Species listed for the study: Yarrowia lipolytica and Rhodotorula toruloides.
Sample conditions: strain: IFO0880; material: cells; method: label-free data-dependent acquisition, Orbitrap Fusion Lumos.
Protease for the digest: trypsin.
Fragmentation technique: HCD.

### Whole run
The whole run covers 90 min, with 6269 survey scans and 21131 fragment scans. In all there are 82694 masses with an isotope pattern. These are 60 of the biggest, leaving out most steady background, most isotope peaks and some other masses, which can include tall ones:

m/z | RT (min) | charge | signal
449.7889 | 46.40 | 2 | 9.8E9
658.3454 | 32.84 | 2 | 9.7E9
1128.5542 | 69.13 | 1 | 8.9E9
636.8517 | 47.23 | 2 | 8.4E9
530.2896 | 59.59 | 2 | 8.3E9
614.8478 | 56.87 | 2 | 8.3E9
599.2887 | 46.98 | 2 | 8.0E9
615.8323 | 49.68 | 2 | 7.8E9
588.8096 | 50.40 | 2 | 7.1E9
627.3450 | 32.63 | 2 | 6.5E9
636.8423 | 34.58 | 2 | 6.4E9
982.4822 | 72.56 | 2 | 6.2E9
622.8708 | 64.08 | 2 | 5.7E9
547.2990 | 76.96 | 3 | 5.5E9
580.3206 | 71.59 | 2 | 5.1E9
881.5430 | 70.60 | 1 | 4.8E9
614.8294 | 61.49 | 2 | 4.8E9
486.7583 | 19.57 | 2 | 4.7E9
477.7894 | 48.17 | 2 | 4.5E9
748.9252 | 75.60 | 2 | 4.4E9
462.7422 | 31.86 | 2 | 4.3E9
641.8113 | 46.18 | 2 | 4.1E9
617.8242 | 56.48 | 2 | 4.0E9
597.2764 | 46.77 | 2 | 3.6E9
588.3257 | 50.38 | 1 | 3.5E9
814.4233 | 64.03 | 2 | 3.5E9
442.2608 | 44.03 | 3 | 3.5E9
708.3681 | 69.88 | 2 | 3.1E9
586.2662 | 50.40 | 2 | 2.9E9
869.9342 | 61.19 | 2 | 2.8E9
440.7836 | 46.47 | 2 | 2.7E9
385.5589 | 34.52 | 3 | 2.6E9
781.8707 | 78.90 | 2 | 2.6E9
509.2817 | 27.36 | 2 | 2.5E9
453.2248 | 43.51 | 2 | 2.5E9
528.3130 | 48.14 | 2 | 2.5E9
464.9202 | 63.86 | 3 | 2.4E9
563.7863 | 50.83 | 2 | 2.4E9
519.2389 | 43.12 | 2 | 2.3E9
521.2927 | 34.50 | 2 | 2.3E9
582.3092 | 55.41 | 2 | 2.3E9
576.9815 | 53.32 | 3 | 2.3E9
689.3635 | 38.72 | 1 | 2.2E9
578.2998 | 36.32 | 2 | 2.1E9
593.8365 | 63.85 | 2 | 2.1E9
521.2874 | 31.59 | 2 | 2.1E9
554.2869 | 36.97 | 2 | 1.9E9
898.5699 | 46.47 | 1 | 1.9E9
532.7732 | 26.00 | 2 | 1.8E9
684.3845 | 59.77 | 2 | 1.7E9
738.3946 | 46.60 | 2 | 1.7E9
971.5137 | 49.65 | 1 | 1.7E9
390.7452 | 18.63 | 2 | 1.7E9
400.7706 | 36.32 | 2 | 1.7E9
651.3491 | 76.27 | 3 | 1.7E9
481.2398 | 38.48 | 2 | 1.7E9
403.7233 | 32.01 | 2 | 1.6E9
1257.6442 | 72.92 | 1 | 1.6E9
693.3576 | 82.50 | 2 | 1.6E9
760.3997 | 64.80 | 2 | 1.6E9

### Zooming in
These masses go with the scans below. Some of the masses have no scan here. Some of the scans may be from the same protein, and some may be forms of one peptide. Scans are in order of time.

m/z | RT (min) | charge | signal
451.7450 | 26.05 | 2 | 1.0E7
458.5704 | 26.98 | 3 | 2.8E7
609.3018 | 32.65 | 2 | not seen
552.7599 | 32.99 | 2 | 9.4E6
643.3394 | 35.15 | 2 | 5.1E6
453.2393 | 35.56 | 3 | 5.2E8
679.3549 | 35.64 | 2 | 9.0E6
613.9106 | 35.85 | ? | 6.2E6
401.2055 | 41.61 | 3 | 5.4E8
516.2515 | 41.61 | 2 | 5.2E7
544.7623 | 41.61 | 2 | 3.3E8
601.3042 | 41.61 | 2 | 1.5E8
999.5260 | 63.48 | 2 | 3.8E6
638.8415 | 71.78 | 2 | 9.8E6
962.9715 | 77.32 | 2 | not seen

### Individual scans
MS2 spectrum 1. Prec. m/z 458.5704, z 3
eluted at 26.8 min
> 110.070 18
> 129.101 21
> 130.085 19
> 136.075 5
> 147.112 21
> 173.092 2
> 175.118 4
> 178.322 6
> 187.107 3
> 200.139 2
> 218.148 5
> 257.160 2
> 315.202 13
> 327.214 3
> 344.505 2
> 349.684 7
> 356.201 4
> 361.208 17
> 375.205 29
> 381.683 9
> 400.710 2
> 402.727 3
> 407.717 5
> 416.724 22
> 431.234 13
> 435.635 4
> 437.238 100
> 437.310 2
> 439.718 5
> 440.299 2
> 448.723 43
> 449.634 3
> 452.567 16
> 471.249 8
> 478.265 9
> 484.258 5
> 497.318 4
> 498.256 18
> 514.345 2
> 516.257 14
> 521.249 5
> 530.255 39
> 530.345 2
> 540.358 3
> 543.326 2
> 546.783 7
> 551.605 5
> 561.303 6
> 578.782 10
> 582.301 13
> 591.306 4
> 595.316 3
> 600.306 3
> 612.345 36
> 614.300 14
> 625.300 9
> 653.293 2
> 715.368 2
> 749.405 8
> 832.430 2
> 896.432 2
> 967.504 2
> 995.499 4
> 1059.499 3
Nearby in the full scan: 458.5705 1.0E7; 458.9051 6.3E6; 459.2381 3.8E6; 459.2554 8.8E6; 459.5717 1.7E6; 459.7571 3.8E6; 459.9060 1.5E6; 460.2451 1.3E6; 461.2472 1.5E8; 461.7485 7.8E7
Top candidate: RLGLGDHM[Oxidation]YPAK - 99%
Protein: Plasma membrane ATPase (FGENESH: predicted gene_4.96, A0A0K3C9M6)
Ions assigned: 437.238 p-CH4SO+++ | 448.723 b_8++ | 530.255 b_9++ | 612.345 b_6 | 375.205 b_7++ | 147.112 y_1 | 129.101 y_1-H2O | 130.085 y_1-NH3 | 110.070 Imm-H | 452.567 p-H2O+++ | 614.300 b_11++ | 315.202 y_3 | 578.782 b_10++ | 381.683 y_6++ | 625.300 y_5 | 478.265 y_4 | 749.405 b_7 | 349.684 y_6-CH4SO++ | 561.303 y_5-CH4SO | 521.249 b_9-H2O++ | 439.718 b_8-H2O++ | 136.075 Imm-Y | 218.148 y_2 | 995.499 b_9-CH4SO | 497.318 b_5 | 327.214 b_3 | 1059.499 b_9 | 595.316 b_6-NH3 | 440.299 b_4 | 200.139 y_2-H2O | 896.432 b_8

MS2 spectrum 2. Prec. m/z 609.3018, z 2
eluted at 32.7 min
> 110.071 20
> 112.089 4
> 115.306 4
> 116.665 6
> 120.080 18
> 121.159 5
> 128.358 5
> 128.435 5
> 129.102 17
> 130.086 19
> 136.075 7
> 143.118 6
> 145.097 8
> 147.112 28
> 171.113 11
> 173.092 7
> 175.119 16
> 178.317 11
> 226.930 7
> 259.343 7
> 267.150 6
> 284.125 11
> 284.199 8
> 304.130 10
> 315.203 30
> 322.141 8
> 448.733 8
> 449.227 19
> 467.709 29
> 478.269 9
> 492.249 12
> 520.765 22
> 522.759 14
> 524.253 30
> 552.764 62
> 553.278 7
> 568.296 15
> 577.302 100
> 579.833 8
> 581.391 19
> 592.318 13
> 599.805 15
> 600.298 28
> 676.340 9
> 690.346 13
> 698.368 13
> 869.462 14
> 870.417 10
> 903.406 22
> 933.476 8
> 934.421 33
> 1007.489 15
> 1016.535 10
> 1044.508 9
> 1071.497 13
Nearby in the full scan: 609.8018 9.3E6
Relative to scan 1, the neutral mass is about 156.10 Da lighter. The peaks in common include scan 1's y_1, y_3 and y_4. Moved by the same mass: that scan's b_3 to 171.113 (b_2 here), b_4 to 284.199 (b_3 here), b_9 to 903.406 (b_8 here).
Top candidate: LGLGDHM[Oxidation]YPAK - 98%
Protein: Plasma membrane ATPase (FGENESH: predicted gene_4.96, A0A0K3C9M6)
Ions assigned: 577.302 p-CH4SO++ | 552.764 y_10++ | 934.421 y_8 | 524.253 y_9++ | 315.203 y_3 | 467.709 y_8++ | 147.112 y_1 | 600.298 p-H2O++ | 520.765 y_10-CH4SO++ | 903.406 b_8 | 110.071 Imm-H | 130.086 y_1-NH3 | 129.102 y_1-H2O | 1071.497 b_10 | 698.368 y_6-CH4SO | 171.113 b_2 | 870.417 y_8-CH4SO | 478.269 y_4 | 676.340 b_7-CH4SO | 284.199 b_3 | 136.075 Imm-Y | 143.118 a_2

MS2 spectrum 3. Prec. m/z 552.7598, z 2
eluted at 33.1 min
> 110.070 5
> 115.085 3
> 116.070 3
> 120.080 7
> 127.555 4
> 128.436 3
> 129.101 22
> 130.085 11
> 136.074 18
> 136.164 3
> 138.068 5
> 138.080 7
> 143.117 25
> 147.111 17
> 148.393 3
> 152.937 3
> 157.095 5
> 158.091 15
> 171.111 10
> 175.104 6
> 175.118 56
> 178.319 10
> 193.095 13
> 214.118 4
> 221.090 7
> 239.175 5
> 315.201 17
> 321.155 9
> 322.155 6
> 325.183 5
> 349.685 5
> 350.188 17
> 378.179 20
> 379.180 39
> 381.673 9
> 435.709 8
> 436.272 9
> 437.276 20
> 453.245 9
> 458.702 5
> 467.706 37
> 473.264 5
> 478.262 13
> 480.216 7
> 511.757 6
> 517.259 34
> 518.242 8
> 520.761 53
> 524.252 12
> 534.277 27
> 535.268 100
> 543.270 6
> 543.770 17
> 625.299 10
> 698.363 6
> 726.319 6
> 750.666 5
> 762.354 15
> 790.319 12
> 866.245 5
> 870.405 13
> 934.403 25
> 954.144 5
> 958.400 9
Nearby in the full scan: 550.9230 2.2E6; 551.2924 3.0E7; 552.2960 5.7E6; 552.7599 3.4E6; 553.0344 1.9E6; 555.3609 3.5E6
Against scan 2, this peptide measures about 113.08 Da lighter. Recurring here: scan 2's y_1, y_3, y_4, y_8, y_8++ and y_9++. Shifted by that mass: scan 2's b_3 to 171.111 (b_2 here), b_8 to 790.319 (b_7 here), b_10 to 958.400 (b_9 here).
Top candidate: GLGDHM[Oxidation]YPAK - 99%
Protein: Plasma membrane ATPase (FGENESH: predicted gene_4.96, A0A0K3C9M6)
Ions assigned: 520.761 p-CH4SO++ | 467.706 y_8++ | 143.117 a_2 | 934.403 y_8 | 129.101 y_1-H2O | 136.074 Imm-Y | 147.111 y_1 | 315.201 y_3 | 762.354 y_6 | 870.405 y_8-CH4SO | 478.262 y_4 | 790.319 b_7 | 524.252 y_9++ | 130.085 y_1-NH3 | 625.299 y_5 | 171.111 b_2 | 958.400 b_9 | 435.709 y_8-CH4SO++ | 480.216 b_5 | 726.319 b_7-CH4SO | 110.070 Imm-H | 458.702 y_8-H2O++

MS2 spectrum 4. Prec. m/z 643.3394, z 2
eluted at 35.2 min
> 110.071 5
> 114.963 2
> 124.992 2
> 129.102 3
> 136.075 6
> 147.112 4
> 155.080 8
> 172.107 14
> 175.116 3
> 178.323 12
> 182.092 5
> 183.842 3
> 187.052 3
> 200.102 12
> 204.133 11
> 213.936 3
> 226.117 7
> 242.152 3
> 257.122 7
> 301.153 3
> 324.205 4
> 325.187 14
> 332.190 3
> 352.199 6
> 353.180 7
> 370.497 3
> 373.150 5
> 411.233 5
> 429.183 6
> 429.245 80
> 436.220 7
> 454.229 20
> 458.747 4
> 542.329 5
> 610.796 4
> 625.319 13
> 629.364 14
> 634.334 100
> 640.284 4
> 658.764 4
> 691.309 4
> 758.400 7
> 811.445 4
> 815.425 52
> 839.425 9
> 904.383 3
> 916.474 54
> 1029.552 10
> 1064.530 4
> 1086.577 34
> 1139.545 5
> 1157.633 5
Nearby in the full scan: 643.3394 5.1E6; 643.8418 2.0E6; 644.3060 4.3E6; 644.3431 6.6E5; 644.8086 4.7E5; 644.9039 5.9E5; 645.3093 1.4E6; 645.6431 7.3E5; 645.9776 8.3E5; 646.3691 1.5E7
Top candidate: QAGLTGESLPQGK - 99%
Protein: Plasma membrane ATPase (FGENESH: predicted gene_4.96, A0A0K3C9M6)
Ions assigned: 634.334 p-H2O++ | 429.245 y_4 | 916.474 y_9 | 815.425 y_8 | 1086.577 y_11 | 454.229 b_5-NH3 | 172.107 a_2 | 629.364 y_6 | 200.102 b_2 | 204.133 y_2 | 1029.552 y_10 | 839.425 b_9-H2O | 257.122 b_3 | 353.180 b_4-NH3 | 758.400 y_7 | 226.117 int. PQ | 352.199 b_4-H2O | 1157.633 y_12 | 182.092 b_2-H2O | 542.329 y_5 | 411.233 y_4-H2O | 458.747 y_9++ | 147.112 y_1 | 1064.530 b_11-H2O | 640.284 b_7-NH3 | 332.190 y_3 | 242.152 int. AGL | 129.102 y_1-H2O

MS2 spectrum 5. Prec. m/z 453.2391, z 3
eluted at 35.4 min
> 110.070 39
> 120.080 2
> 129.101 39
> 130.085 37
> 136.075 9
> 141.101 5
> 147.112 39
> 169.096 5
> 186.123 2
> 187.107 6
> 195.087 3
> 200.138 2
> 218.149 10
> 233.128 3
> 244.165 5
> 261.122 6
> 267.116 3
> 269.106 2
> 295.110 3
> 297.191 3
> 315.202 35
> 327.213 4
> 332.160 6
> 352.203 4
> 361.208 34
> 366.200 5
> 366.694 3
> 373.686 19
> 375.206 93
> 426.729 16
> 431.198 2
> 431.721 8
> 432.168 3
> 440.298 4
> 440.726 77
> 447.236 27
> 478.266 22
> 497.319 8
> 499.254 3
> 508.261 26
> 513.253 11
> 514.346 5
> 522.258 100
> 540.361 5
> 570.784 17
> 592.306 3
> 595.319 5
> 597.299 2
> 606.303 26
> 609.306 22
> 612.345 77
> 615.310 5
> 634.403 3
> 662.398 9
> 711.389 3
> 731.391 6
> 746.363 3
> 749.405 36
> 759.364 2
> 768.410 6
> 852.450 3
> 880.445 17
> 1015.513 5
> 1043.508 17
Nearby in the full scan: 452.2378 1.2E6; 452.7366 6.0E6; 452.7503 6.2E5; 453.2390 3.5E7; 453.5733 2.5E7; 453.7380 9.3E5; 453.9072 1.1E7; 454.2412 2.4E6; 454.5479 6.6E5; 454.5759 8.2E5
Relative to scan 1, this peptide measures about 15.99 Da lighter. The peaks in common include scan 1's b_5, b_6, b_7, b_7++, y_1, y_2, y_3 and y_4. Moved by the same mass, divided by the ion's charge: scan 1's b_8 to 880.445, b_8++ to 440.726, b_9 to 1043.508, b_9++ to 522.258, b_10++ to 570.784.
Top candidate: RLGLGDHMYPAK - 99%
Protein: Plasma membrane ATPase (FGENESH: predicted gene_4.96, A0A0K3C9M6)
Ions assigned: 522.258 b_9++ | 375.206 b_7++ | 440.726 b_8++ | 612.345 b_6 | 147.112 y_1 | 129.101 y_1-H2O | 110.070 Imm-H | 130.085 y_1-NH3 | 749.405 b_7 | 315.202 y_3 | 447.236 p-H2O+++ | 606.303 b_11++ | 478.266 y_4 | 609.306 y_5 | 373.686 y_6++ | 1043.508 b_9 | 570.784 b_10++ | 880.445 b_8 | 513.253 b_9-H2O++ | 218.149 y_2 | 136.075 Imm-Y | 431.721 b_8-H2O++ | 497.319 b_5 | 731.391 b_7-H2O | 261.122 int. YP | 332.160 int. YPA | 595.319 b_6-NH3 | 141.101 int. PA-CO | 169.096 int. PA | 366.200 b_7-H2O++ | 1015.513 a_9 | 327.213 b_3 | 440.298 b_4 | 852.450 a_8 | 592.306 y_11-H2O++ | 233.128 int. YP-CO | 366.694 b_7-NH3++ | 297.191 y_3-H2O | 267.116 int. MY-CO | 432.168 int. HMY | 295.110 int. MY | 746.363 y_6 | 431.198 y_7++ | 200.138 y_2-H2O | 269.106 int. HM | 597.299 b_11-H2O++

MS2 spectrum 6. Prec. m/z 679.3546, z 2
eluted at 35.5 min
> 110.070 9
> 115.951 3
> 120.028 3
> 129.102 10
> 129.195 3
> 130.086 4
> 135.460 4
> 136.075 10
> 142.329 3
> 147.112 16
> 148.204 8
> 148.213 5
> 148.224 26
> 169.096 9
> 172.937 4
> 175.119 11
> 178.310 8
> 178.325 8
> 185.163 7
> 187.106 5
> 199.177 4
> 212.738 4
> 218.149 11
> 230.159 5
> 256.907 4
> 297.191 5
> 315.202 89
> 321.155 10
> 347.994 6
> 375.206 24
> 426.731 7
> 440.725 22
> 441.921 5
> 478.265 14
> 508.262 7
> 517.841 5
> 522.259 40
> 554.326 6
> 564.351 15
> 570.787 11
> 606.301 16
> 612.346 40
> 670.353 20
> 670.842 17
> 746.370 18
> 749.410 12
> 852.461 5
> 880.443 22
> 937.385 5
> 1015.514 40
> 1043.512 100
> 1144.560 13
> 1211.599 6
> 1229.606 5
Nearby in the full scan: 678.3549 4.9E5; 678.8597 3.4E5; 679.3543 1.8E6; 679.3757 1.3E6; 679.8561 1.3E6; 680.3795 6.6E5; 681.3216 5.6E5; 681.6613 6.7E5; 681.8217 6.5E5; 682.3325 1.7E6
The same neutral mass as scan 5, in a different charge state and at about the same time. The peaks in common include that scan's b_9++, b_10++, b_11++, y_1, y_2, y_3, y_4 and y_6.
Top candidate: RLGLGDHMYPAK - 99%
Protein: Plasma membrane ATPase (FGENESH: predicted gene_4.96, A0A0K3C9M6)
Ions assigned: 1043.512 b_9 | 315.202 y_3 | 522.259 b_9++ | 612.346 b_6 | 1015.514 a_9 | 375.206 b_7++ | 440.725 b_8++ | 880.443 b_8 | 670.353 p-H2O++ | 746.370 y_6 | 670.842 p-NH3++ | 606.301 b_11++ | 147.112 y_1 | 478.265 y_4 | 749.410 b_7 | 218.149 y_2 | 570.787 b_10++ | 129.102 y_1-H2O | 136.075 Imm-Y | 110.070 Imm-H | 169.096 int. PA | 1211.599 b_11 | 297.191 y_3-H2O | 130.086 y_1-NH3

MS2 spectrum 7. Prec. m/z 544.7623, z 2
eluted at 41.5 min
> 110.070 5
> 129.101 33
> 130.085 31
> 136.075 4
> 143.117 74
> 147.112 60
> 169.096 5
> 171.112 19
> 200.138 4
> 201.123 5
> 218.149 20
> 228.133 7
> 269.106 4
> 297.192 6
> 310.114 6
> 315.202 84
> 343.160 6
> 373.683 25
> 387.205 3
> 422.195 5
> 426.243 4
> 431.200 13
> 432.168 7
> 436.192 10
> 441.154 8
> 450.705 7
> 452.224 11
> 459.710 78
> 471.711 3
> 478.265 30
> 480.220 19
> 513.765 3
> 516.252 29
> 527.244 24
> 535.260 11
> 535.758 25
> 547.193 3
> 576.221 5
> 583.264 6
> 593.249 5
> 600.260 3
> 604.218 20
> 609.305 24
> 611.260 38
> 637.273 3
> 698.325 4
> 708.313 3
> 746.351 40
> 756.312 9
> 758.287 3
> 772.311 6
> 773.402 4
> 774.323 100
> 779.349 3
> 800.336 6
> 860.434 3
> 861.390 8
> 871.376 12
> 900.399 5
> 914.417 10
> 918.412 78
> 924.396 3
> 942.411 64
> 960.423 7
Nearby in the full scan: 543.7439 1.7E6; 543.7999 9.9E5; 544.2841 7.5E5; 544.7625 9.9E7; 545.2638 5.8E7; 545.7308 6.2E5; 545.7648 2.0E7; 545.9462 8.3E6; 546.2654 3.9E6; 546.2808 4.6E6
Against scan 3, this peptide measures about 16.00 Da lighter. Recurring here: that scan's b_2, b_5, y_1, y_3 and y_4. Moved by the same mass, divided by the ion's charge: that scan's b_7 to 774.323, b_9 to 942.411, y_5 to 609.305, y_8 to 918.412, y_8++ to 459.710.
Top candidate: GLGDHMYPAK - 99%
Protein: Plasma membrane ATPase (FGENESH: predicted gene_4.96, A0A0K3C9M6)
Ions assigned: 774.323 b_7 | 315.202 y_3 | 459.710 y_8++ | 918.412 y_8 | 143.117 a_2 | 942.411 b_9 | 147.112 y_1 | 611.260 b_6 | 129.101 y_1-H2O | 130.085 y_1-NH3 | 478.265 y_4 | 516.252 y_9++ | 373.683 y_6++ | 535.758 p-H2O++ | 609.305 y_5 | 218.149 y_2 | 171.112 b_2 | 480.220 b_5 | 431.200 y_7++ | 871.376 b_8 | 452.224 a_5 | 436.192 b_8++ | 914.417 a_9 | 756.312 b_7-H2O | 861.390 y_7 | 441.154 int. GDHM | 450.705 y_8-H2O++ | 228.133 b_3 | 432.168 int. HMY | 310.114 int. GDH | 297.192 y_3-H2O | 343.160 b_4 | 583.264 a_6 | 169.096 int. PA | 900.399 y_8-H2O | 110.070 Imm-H | 422.195 y_7-H2O++ | 593.249 b_6-H2O | 201.123 y_2-NH3 | 136.075 Imm-Y | 269.106 int. HM | 200.138 a_3 | 924.396 b_9-H2O | 471.711 b_9++ | 547.193 int. DHMY

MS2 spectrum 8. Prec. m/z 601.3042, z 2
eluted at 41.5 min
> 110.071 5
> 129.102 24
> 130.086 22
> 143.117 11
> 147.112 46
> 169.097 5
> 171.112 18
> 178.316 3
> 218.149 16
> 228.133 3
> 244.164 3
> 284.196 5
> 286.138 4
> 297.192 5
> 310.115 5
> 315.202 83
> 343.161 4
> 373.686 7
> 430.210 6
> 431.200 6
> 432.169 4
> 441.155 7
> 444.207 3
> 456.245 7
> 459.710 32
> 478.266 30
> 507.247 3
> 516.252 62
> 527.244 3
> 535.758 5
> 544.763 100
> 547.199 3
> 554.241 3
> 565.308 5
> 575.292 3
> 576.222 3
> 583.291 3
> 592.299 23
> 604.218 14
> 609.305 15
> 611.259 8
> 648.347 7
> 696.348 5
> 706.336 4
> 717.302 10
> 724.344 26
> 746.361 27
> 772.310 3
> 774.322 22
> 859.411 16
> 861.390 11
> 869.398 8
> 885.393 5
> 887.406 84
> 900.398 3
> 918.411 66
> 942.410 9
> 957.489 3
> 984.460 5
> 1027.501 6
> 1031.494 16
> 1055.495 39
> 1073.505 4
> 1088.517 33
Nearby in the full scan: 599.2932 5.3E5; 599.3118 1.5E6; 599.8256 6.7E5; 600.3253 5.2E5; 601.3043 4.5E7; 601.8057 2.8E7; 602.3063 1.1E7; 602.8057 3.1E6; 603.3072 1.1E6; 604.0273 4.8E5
Against scan 2, the neutral mass is about 16.00 Da lighter. The peaks in common include scan 2's b_2, b_3, y_1, y_3 and y_4. Moved by the same mass, divided by the ion's charge: that scan's b_8 to 887.406, b_10 to 1055.495, y_8 to 918.411, y_8++ to 459.710, y_9++ to 516.252.
Top candidate: LGLGDHMYPAK - 99%
Protein: Plasma membrane ATPase (FGENESH: predicted gene_4.96, A0A0K3C9M6)
Ions assigned: 544.763 y_10++ | 887.406 b_8 | 315.202 y_3 | 918.411 y_8 | 516.252 y_9++ | 147.112 y_1 | 1055.495 b_10 | 1088.517 y_10 | 459.710 y_8++ | 478.266 y_4 | 746.361 y_6 | 724.344 b_7 | 129.102 y_1-H2O | 592.299 p-H2O++ | 130.086 y_1-NH3 | 171.112 b_2 | 859.411 a_8 | 1031.494 y_9 | 218.149 y_2 | 609.305 y_5 | 861.390 y_7 | 143.117 a_2 | 869.398 b_8-H2O | 456.245 b_5 | 373.686 y_6++ | 441.155 int. GDHM | 1027.501 a_10 | 431.200 y_7++ | 284.196 b_3 | 984.460 b_9 | 169.097 int. PA | 110.071 Imm-H | 696.348 a_7 | 297.192 y_3-H2O | 535.758 y_10-H2O++ | 310.115 int. GDH | 706.336 b_7-H2O | 432.169 int. HMY | 343.161 int. GLGD | 286.138 int. LGD | 575.292 b_6-H2O | 507.247 y_9-H2O++ | 228.133 int. GLG | 547.199 int. DHMY | 900.398 y_8-H2O | 444.207 b_8++

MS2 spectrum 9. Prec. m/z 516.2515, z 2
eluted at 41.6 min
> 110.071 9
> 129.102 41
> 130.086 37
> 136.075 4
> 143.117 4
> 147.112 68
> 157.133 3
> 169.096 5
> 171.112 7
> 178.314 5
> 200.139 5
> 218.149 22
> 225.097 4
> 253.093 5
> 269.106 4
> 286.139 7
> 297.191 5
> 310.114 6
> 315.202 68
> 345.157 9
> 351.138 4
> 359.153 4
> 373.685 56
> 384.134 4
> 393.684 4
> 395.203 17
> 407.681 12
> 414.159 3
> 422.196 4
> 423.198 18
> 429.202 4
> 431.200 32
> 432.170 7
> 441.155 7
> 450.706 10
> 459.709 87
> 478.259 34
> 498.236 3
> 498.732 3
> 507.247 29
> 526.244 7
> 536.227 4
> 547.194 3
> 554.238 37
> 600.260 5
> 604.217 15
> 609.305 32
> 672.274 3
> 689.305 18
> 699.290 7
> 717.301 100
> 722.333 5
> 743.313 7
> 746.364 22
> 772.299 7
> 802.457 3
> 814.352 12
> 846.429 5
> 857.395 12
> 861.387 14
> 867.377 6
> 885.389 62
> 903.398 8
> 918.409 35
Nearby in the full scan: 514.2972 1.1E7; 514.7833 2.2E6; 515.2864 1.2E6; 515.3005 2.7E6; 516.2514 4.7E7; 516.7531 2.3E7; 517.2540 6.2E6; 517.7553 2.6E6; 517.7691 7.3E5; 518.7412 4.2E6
Relative to scan 7, the neutral mass is about 57.02 Da lighter. The two peak together, so the shorter may have broken off the longer in the ion source. Recurring here: that scan's y_3, y_4, y_5, y_6++, y_7, y_7++, y_8 and y_8++. Shifted by that mass: that scan's b_3 to 171.112 (b_2 here), b_4 to 286.139 (b_3 here), b_5 to 423.198 (b_4 here), b_6 to 554.238 (b_5 here), b_7 to 717.301 (b_6 here).
Top candidate: LGDHMYPAK - 99%
Protein: Plasma membrane ATPase (FGENESH: predicted gene_4.96, A0A0K3C9M6)
Ions assigned: 717.301 b_6 | 459.709 y_8++ | 147.112 y_1 | 315.202 y_3 | 885.389 b_8 | 373.685 y_6++ | 129.102 y_1-H2O | 554.238 b_5 | 130.086 y_1-NH3 | 918.409 y_8 | 478.259 y_4 | 431.200 y_7++ | 609.305 y_5 | 507.247 p-H2O++ | 746.364 y_6 | 218.149 y_2 | 689.305 a_6 | 423.198 b_4 | 395.203 a_4 | 861.387 y_7 | 857.395 a_8 | 407.681 b_7++ | 814.352 b_7 | 450.706 y_8-H2O++ | 110.071 Imm-H | 441.155 int. GDHM | 526.244 a_5 | 699.290 b_6-H2O | 171.112 b_2 | 432.170 int. HMY | 286.139 b_3 | 867.377 b_8-H2O | 310.114 int. GDH | 297.191 y_3-H2O | 200.139 y_2-H2O | 169.096 int. PA | 253.093 int. DH | 136.075 Imm-Y | 536.227 b_5-H2O | 359.153 b_6++ | 269.106 int. HM | 384.134 int. DHM | 422.196 y_7-H2O++ | 225.097 int. DH-CO | 143.117 a_2 | 547.194 int. DHMY

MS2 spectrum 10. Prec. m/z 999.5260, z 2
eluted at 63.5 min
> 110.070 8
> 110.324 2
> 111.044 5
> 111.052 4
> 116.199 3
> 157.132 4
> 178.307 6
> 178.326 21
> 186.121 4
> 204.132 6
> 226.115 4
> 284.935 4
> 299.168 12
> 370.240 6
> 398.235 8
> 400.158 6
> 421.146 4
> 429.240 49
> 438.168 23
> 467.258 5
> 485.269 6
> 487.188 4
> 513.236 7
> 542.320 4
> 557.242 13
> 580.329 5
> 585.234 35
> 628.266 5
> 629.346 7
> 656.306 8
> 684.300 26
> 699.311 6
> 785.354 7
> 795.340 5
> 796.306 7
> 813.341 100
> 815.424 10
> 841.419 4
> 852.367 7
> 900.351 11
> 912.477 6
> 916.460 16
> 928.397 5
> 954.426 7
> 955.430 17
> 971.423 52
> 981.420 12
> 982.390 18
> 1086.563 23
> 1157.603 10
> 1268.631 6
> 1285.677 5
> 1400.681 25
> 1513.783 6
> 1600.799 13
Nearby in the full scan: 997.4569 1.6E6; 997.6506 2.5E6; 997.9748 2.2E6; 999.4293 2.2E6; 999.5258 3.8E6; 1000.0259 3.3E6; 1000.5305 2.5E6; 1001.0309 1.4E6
Compared with scan 4, this peptide measures about 712.37 Da heavier. Shared peaks include that scan's y_2, y_4, y_5, y_8, y_9 and y_11. Shifted by that mass: that scan's b_2 to 912.477 (b_9 here).
Top candidate: AINVSIDQAGLTGESLPQGK - 99%
Protein: Plasma membrane ATPase (FGENESH: predicted gene_4.96, A0A0K3C9M6)
Ions assigned: 429.240 y_4 | 1400.681 y_14 | 1086.563 y_11 | 916.460 y_9 | 1600.799 y_16 | 299.168 b_3 | 1157.603 y_12 | 815.424 y_8 | 398.235 b_4 | 629.346 y_6 | 912.477 b_9 | 1513.783 y_15 | 1268.631 y_13-NH3 | 485.269 b_5 | 204.132 y_2 | 370.240 a_4 | 1285.677 y_13 | 467.258 b_5-H2O | 580.329 b_6-H2O | 841.419 b_8 | 542.320 y_5 | 186.121 y_2-H2O | 157.132 a_2

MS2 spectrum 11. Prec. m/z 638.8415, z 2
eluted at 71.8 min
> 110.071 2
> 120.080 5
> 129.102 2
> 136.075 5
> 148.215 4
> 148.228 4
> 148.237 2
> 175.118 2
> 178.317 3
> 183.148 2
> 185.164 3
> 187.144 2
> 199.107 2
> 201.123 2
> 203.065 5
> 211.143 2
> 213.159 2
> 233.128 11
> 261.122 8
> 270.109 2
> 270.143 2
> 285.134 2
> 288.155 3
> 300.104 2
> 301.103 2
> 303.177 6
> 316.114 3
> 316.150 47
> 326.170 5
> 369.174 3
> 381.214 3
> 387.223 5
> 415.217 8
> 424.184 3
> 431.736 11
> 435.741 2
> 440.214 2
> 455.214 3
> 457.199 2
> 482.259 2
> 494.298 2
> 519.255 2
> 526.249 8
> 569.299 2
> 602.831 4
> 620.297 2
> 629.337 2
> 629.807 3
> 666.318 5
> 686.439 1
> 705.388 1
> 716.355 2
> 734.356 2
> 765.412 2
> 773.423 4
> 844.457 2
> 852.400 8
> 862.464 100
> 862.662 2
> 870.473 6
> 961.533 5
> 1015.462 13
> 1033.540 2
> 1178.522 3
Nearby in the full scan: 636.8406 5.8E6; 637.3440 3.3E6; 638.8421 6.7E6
Top candidate: SDLVPGDVISFK - 99%
Protein: Plasma membrane ATPase (FGENESH: predicted gene_4.96, A0A0K3C9M6)
Ions assigned: 862.464 y_8 | 316.150 b_3 | 431.736 y_8++ | 415.217 b_4 | 961.533 y_9 | 120.080 Imm-F | 203.065 b_2 | 387.223 a_4 | 369.174 int. VPGD | 185.164 int. LV-CO | 381.214 y_3 | 288.155 a_3 | 129.102 y_1-H2O | 765.412 y_7 | 270.109 int. PGD | 482.259 int. PGDVI | 844.457 y_8-H2O | 494.298 y_4 | 213.159 int. LV | 201.123 int. IS

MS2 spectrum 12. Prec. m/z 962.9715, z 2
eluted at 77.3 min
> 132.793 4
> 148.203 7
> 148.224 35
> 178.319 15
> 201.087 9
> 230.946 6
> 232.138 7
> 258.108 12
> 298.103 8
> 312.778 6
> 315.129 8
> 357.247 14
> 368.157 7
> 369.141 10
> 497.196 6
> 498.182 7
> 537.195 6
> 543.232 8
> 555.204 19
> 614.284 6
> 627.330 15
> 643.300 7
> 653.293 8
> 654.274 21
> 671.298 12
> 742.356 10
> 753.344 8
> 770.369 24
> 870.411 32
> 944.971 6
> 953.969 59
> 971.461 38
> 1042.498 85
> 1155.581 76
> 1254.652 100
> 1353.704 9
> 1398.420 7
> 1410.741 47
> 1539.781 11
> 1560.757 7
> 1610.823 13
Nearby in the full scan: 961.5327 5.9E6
Top candidate: QGEAEGVVIATGAN[Deamidated]TFFGR - 99%
Protein: Plasma membrane ATPase (FGENESH: predicted gene_4.96, A0A0K3C9M6)
Ions assigned: 1254.652 y_12 | 1042.498 y_10 | 1155.581 y_11 | 953.969 p-H2O++ | 1410.741 y_14 | 971.461 y_9 | 870.411 y_8 | 770.369 b_8 | 654.274 b_7-NH3 | 555.204 b_6-NH3 | 627.330 y_5 | 1610.823 y_16 | 258.108 int. GEA | 671.298 b_7 | 1539.781 y_15 | 369.141 b_4-NH3 | 742.356 y_6 | 201.087 int. EA | 753.344 b_8-NH3 | 653.293 b_7-H2O | 315.129 b_3 | 298.103 b_3-NH3 | 368.157 b_4-H2O | 232.138 y_2 | 498.182 b_5-NH3 | 497.196 b_5-H2O

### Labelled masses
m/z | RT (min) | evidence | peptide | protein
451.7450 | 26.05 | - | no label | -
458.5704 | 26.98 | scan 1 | RLGLGDHM[Oxidation]YPAK | Plasma membrane ATPase (A0A0K3C9M6)
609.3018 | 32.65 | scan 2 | LGLGDHM[Oxidation]YPAK | Plasma membrane ATPase (A0A0K3C9M6)
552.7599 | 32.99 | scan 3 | GLGDHM[Oxidation]YPAK | Plasma membrane ATPase (A0A0K3C9M6)
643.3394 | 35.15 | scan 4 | QAGLTGESLPQGK | Plasma membrane ATPase (A0A0K3C9M6)
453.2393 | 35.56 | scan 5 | RLGLGDHMYPAK | Plasma membrane ATPase (A0A0K3C9M6)
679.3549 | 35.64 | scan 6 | RLGLGDHMYPAK | Plasma membrane ATPase (A0A0K3C9M6)
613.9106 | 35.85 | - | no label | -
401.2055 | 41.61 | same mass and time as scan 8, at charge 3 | LGLGDHMYPAK | Plasma membrane ATPase (A0A0K3C9M6)
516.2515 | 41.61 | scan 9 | LGDHMYPAK | Plasma membrane ATPase (A0A0K3C9M6)
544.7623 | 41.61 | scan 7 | GLGDHMYPAK | Plasma membrane ATPase (A0A0K3C9M6)
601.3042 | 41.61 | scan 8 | LGLGDHMYPAK | Plasma membrane ATPase (A0A0K3C9M6)
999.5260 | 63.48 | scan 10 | AINVSIDQAGLTGESLPQGK | Plasma membrane ATPase (A0A0K3C9M6)
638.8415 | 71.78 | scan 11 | SDLVPGDVISFK | Plasma membrane ATPase (A0A0K3C9M6)
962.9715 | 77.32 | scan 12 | QGEAEGVVIATGAN[Deamidated]TFFGR | Plasma membrane ATPase (A0A0K3C9M6)

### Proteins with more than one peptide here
- Scans 1, 2, 3, 4, 5, 6, 7, 8, 9, 10, 11 and 12: 8 peptides of Plasma membrane ATPase (FGENESH: predicted gene_4.96, A0A0K3C9M6). These scans cover residues 221-232, 246-265, 279-297 and 602-613 of its 1001 residues.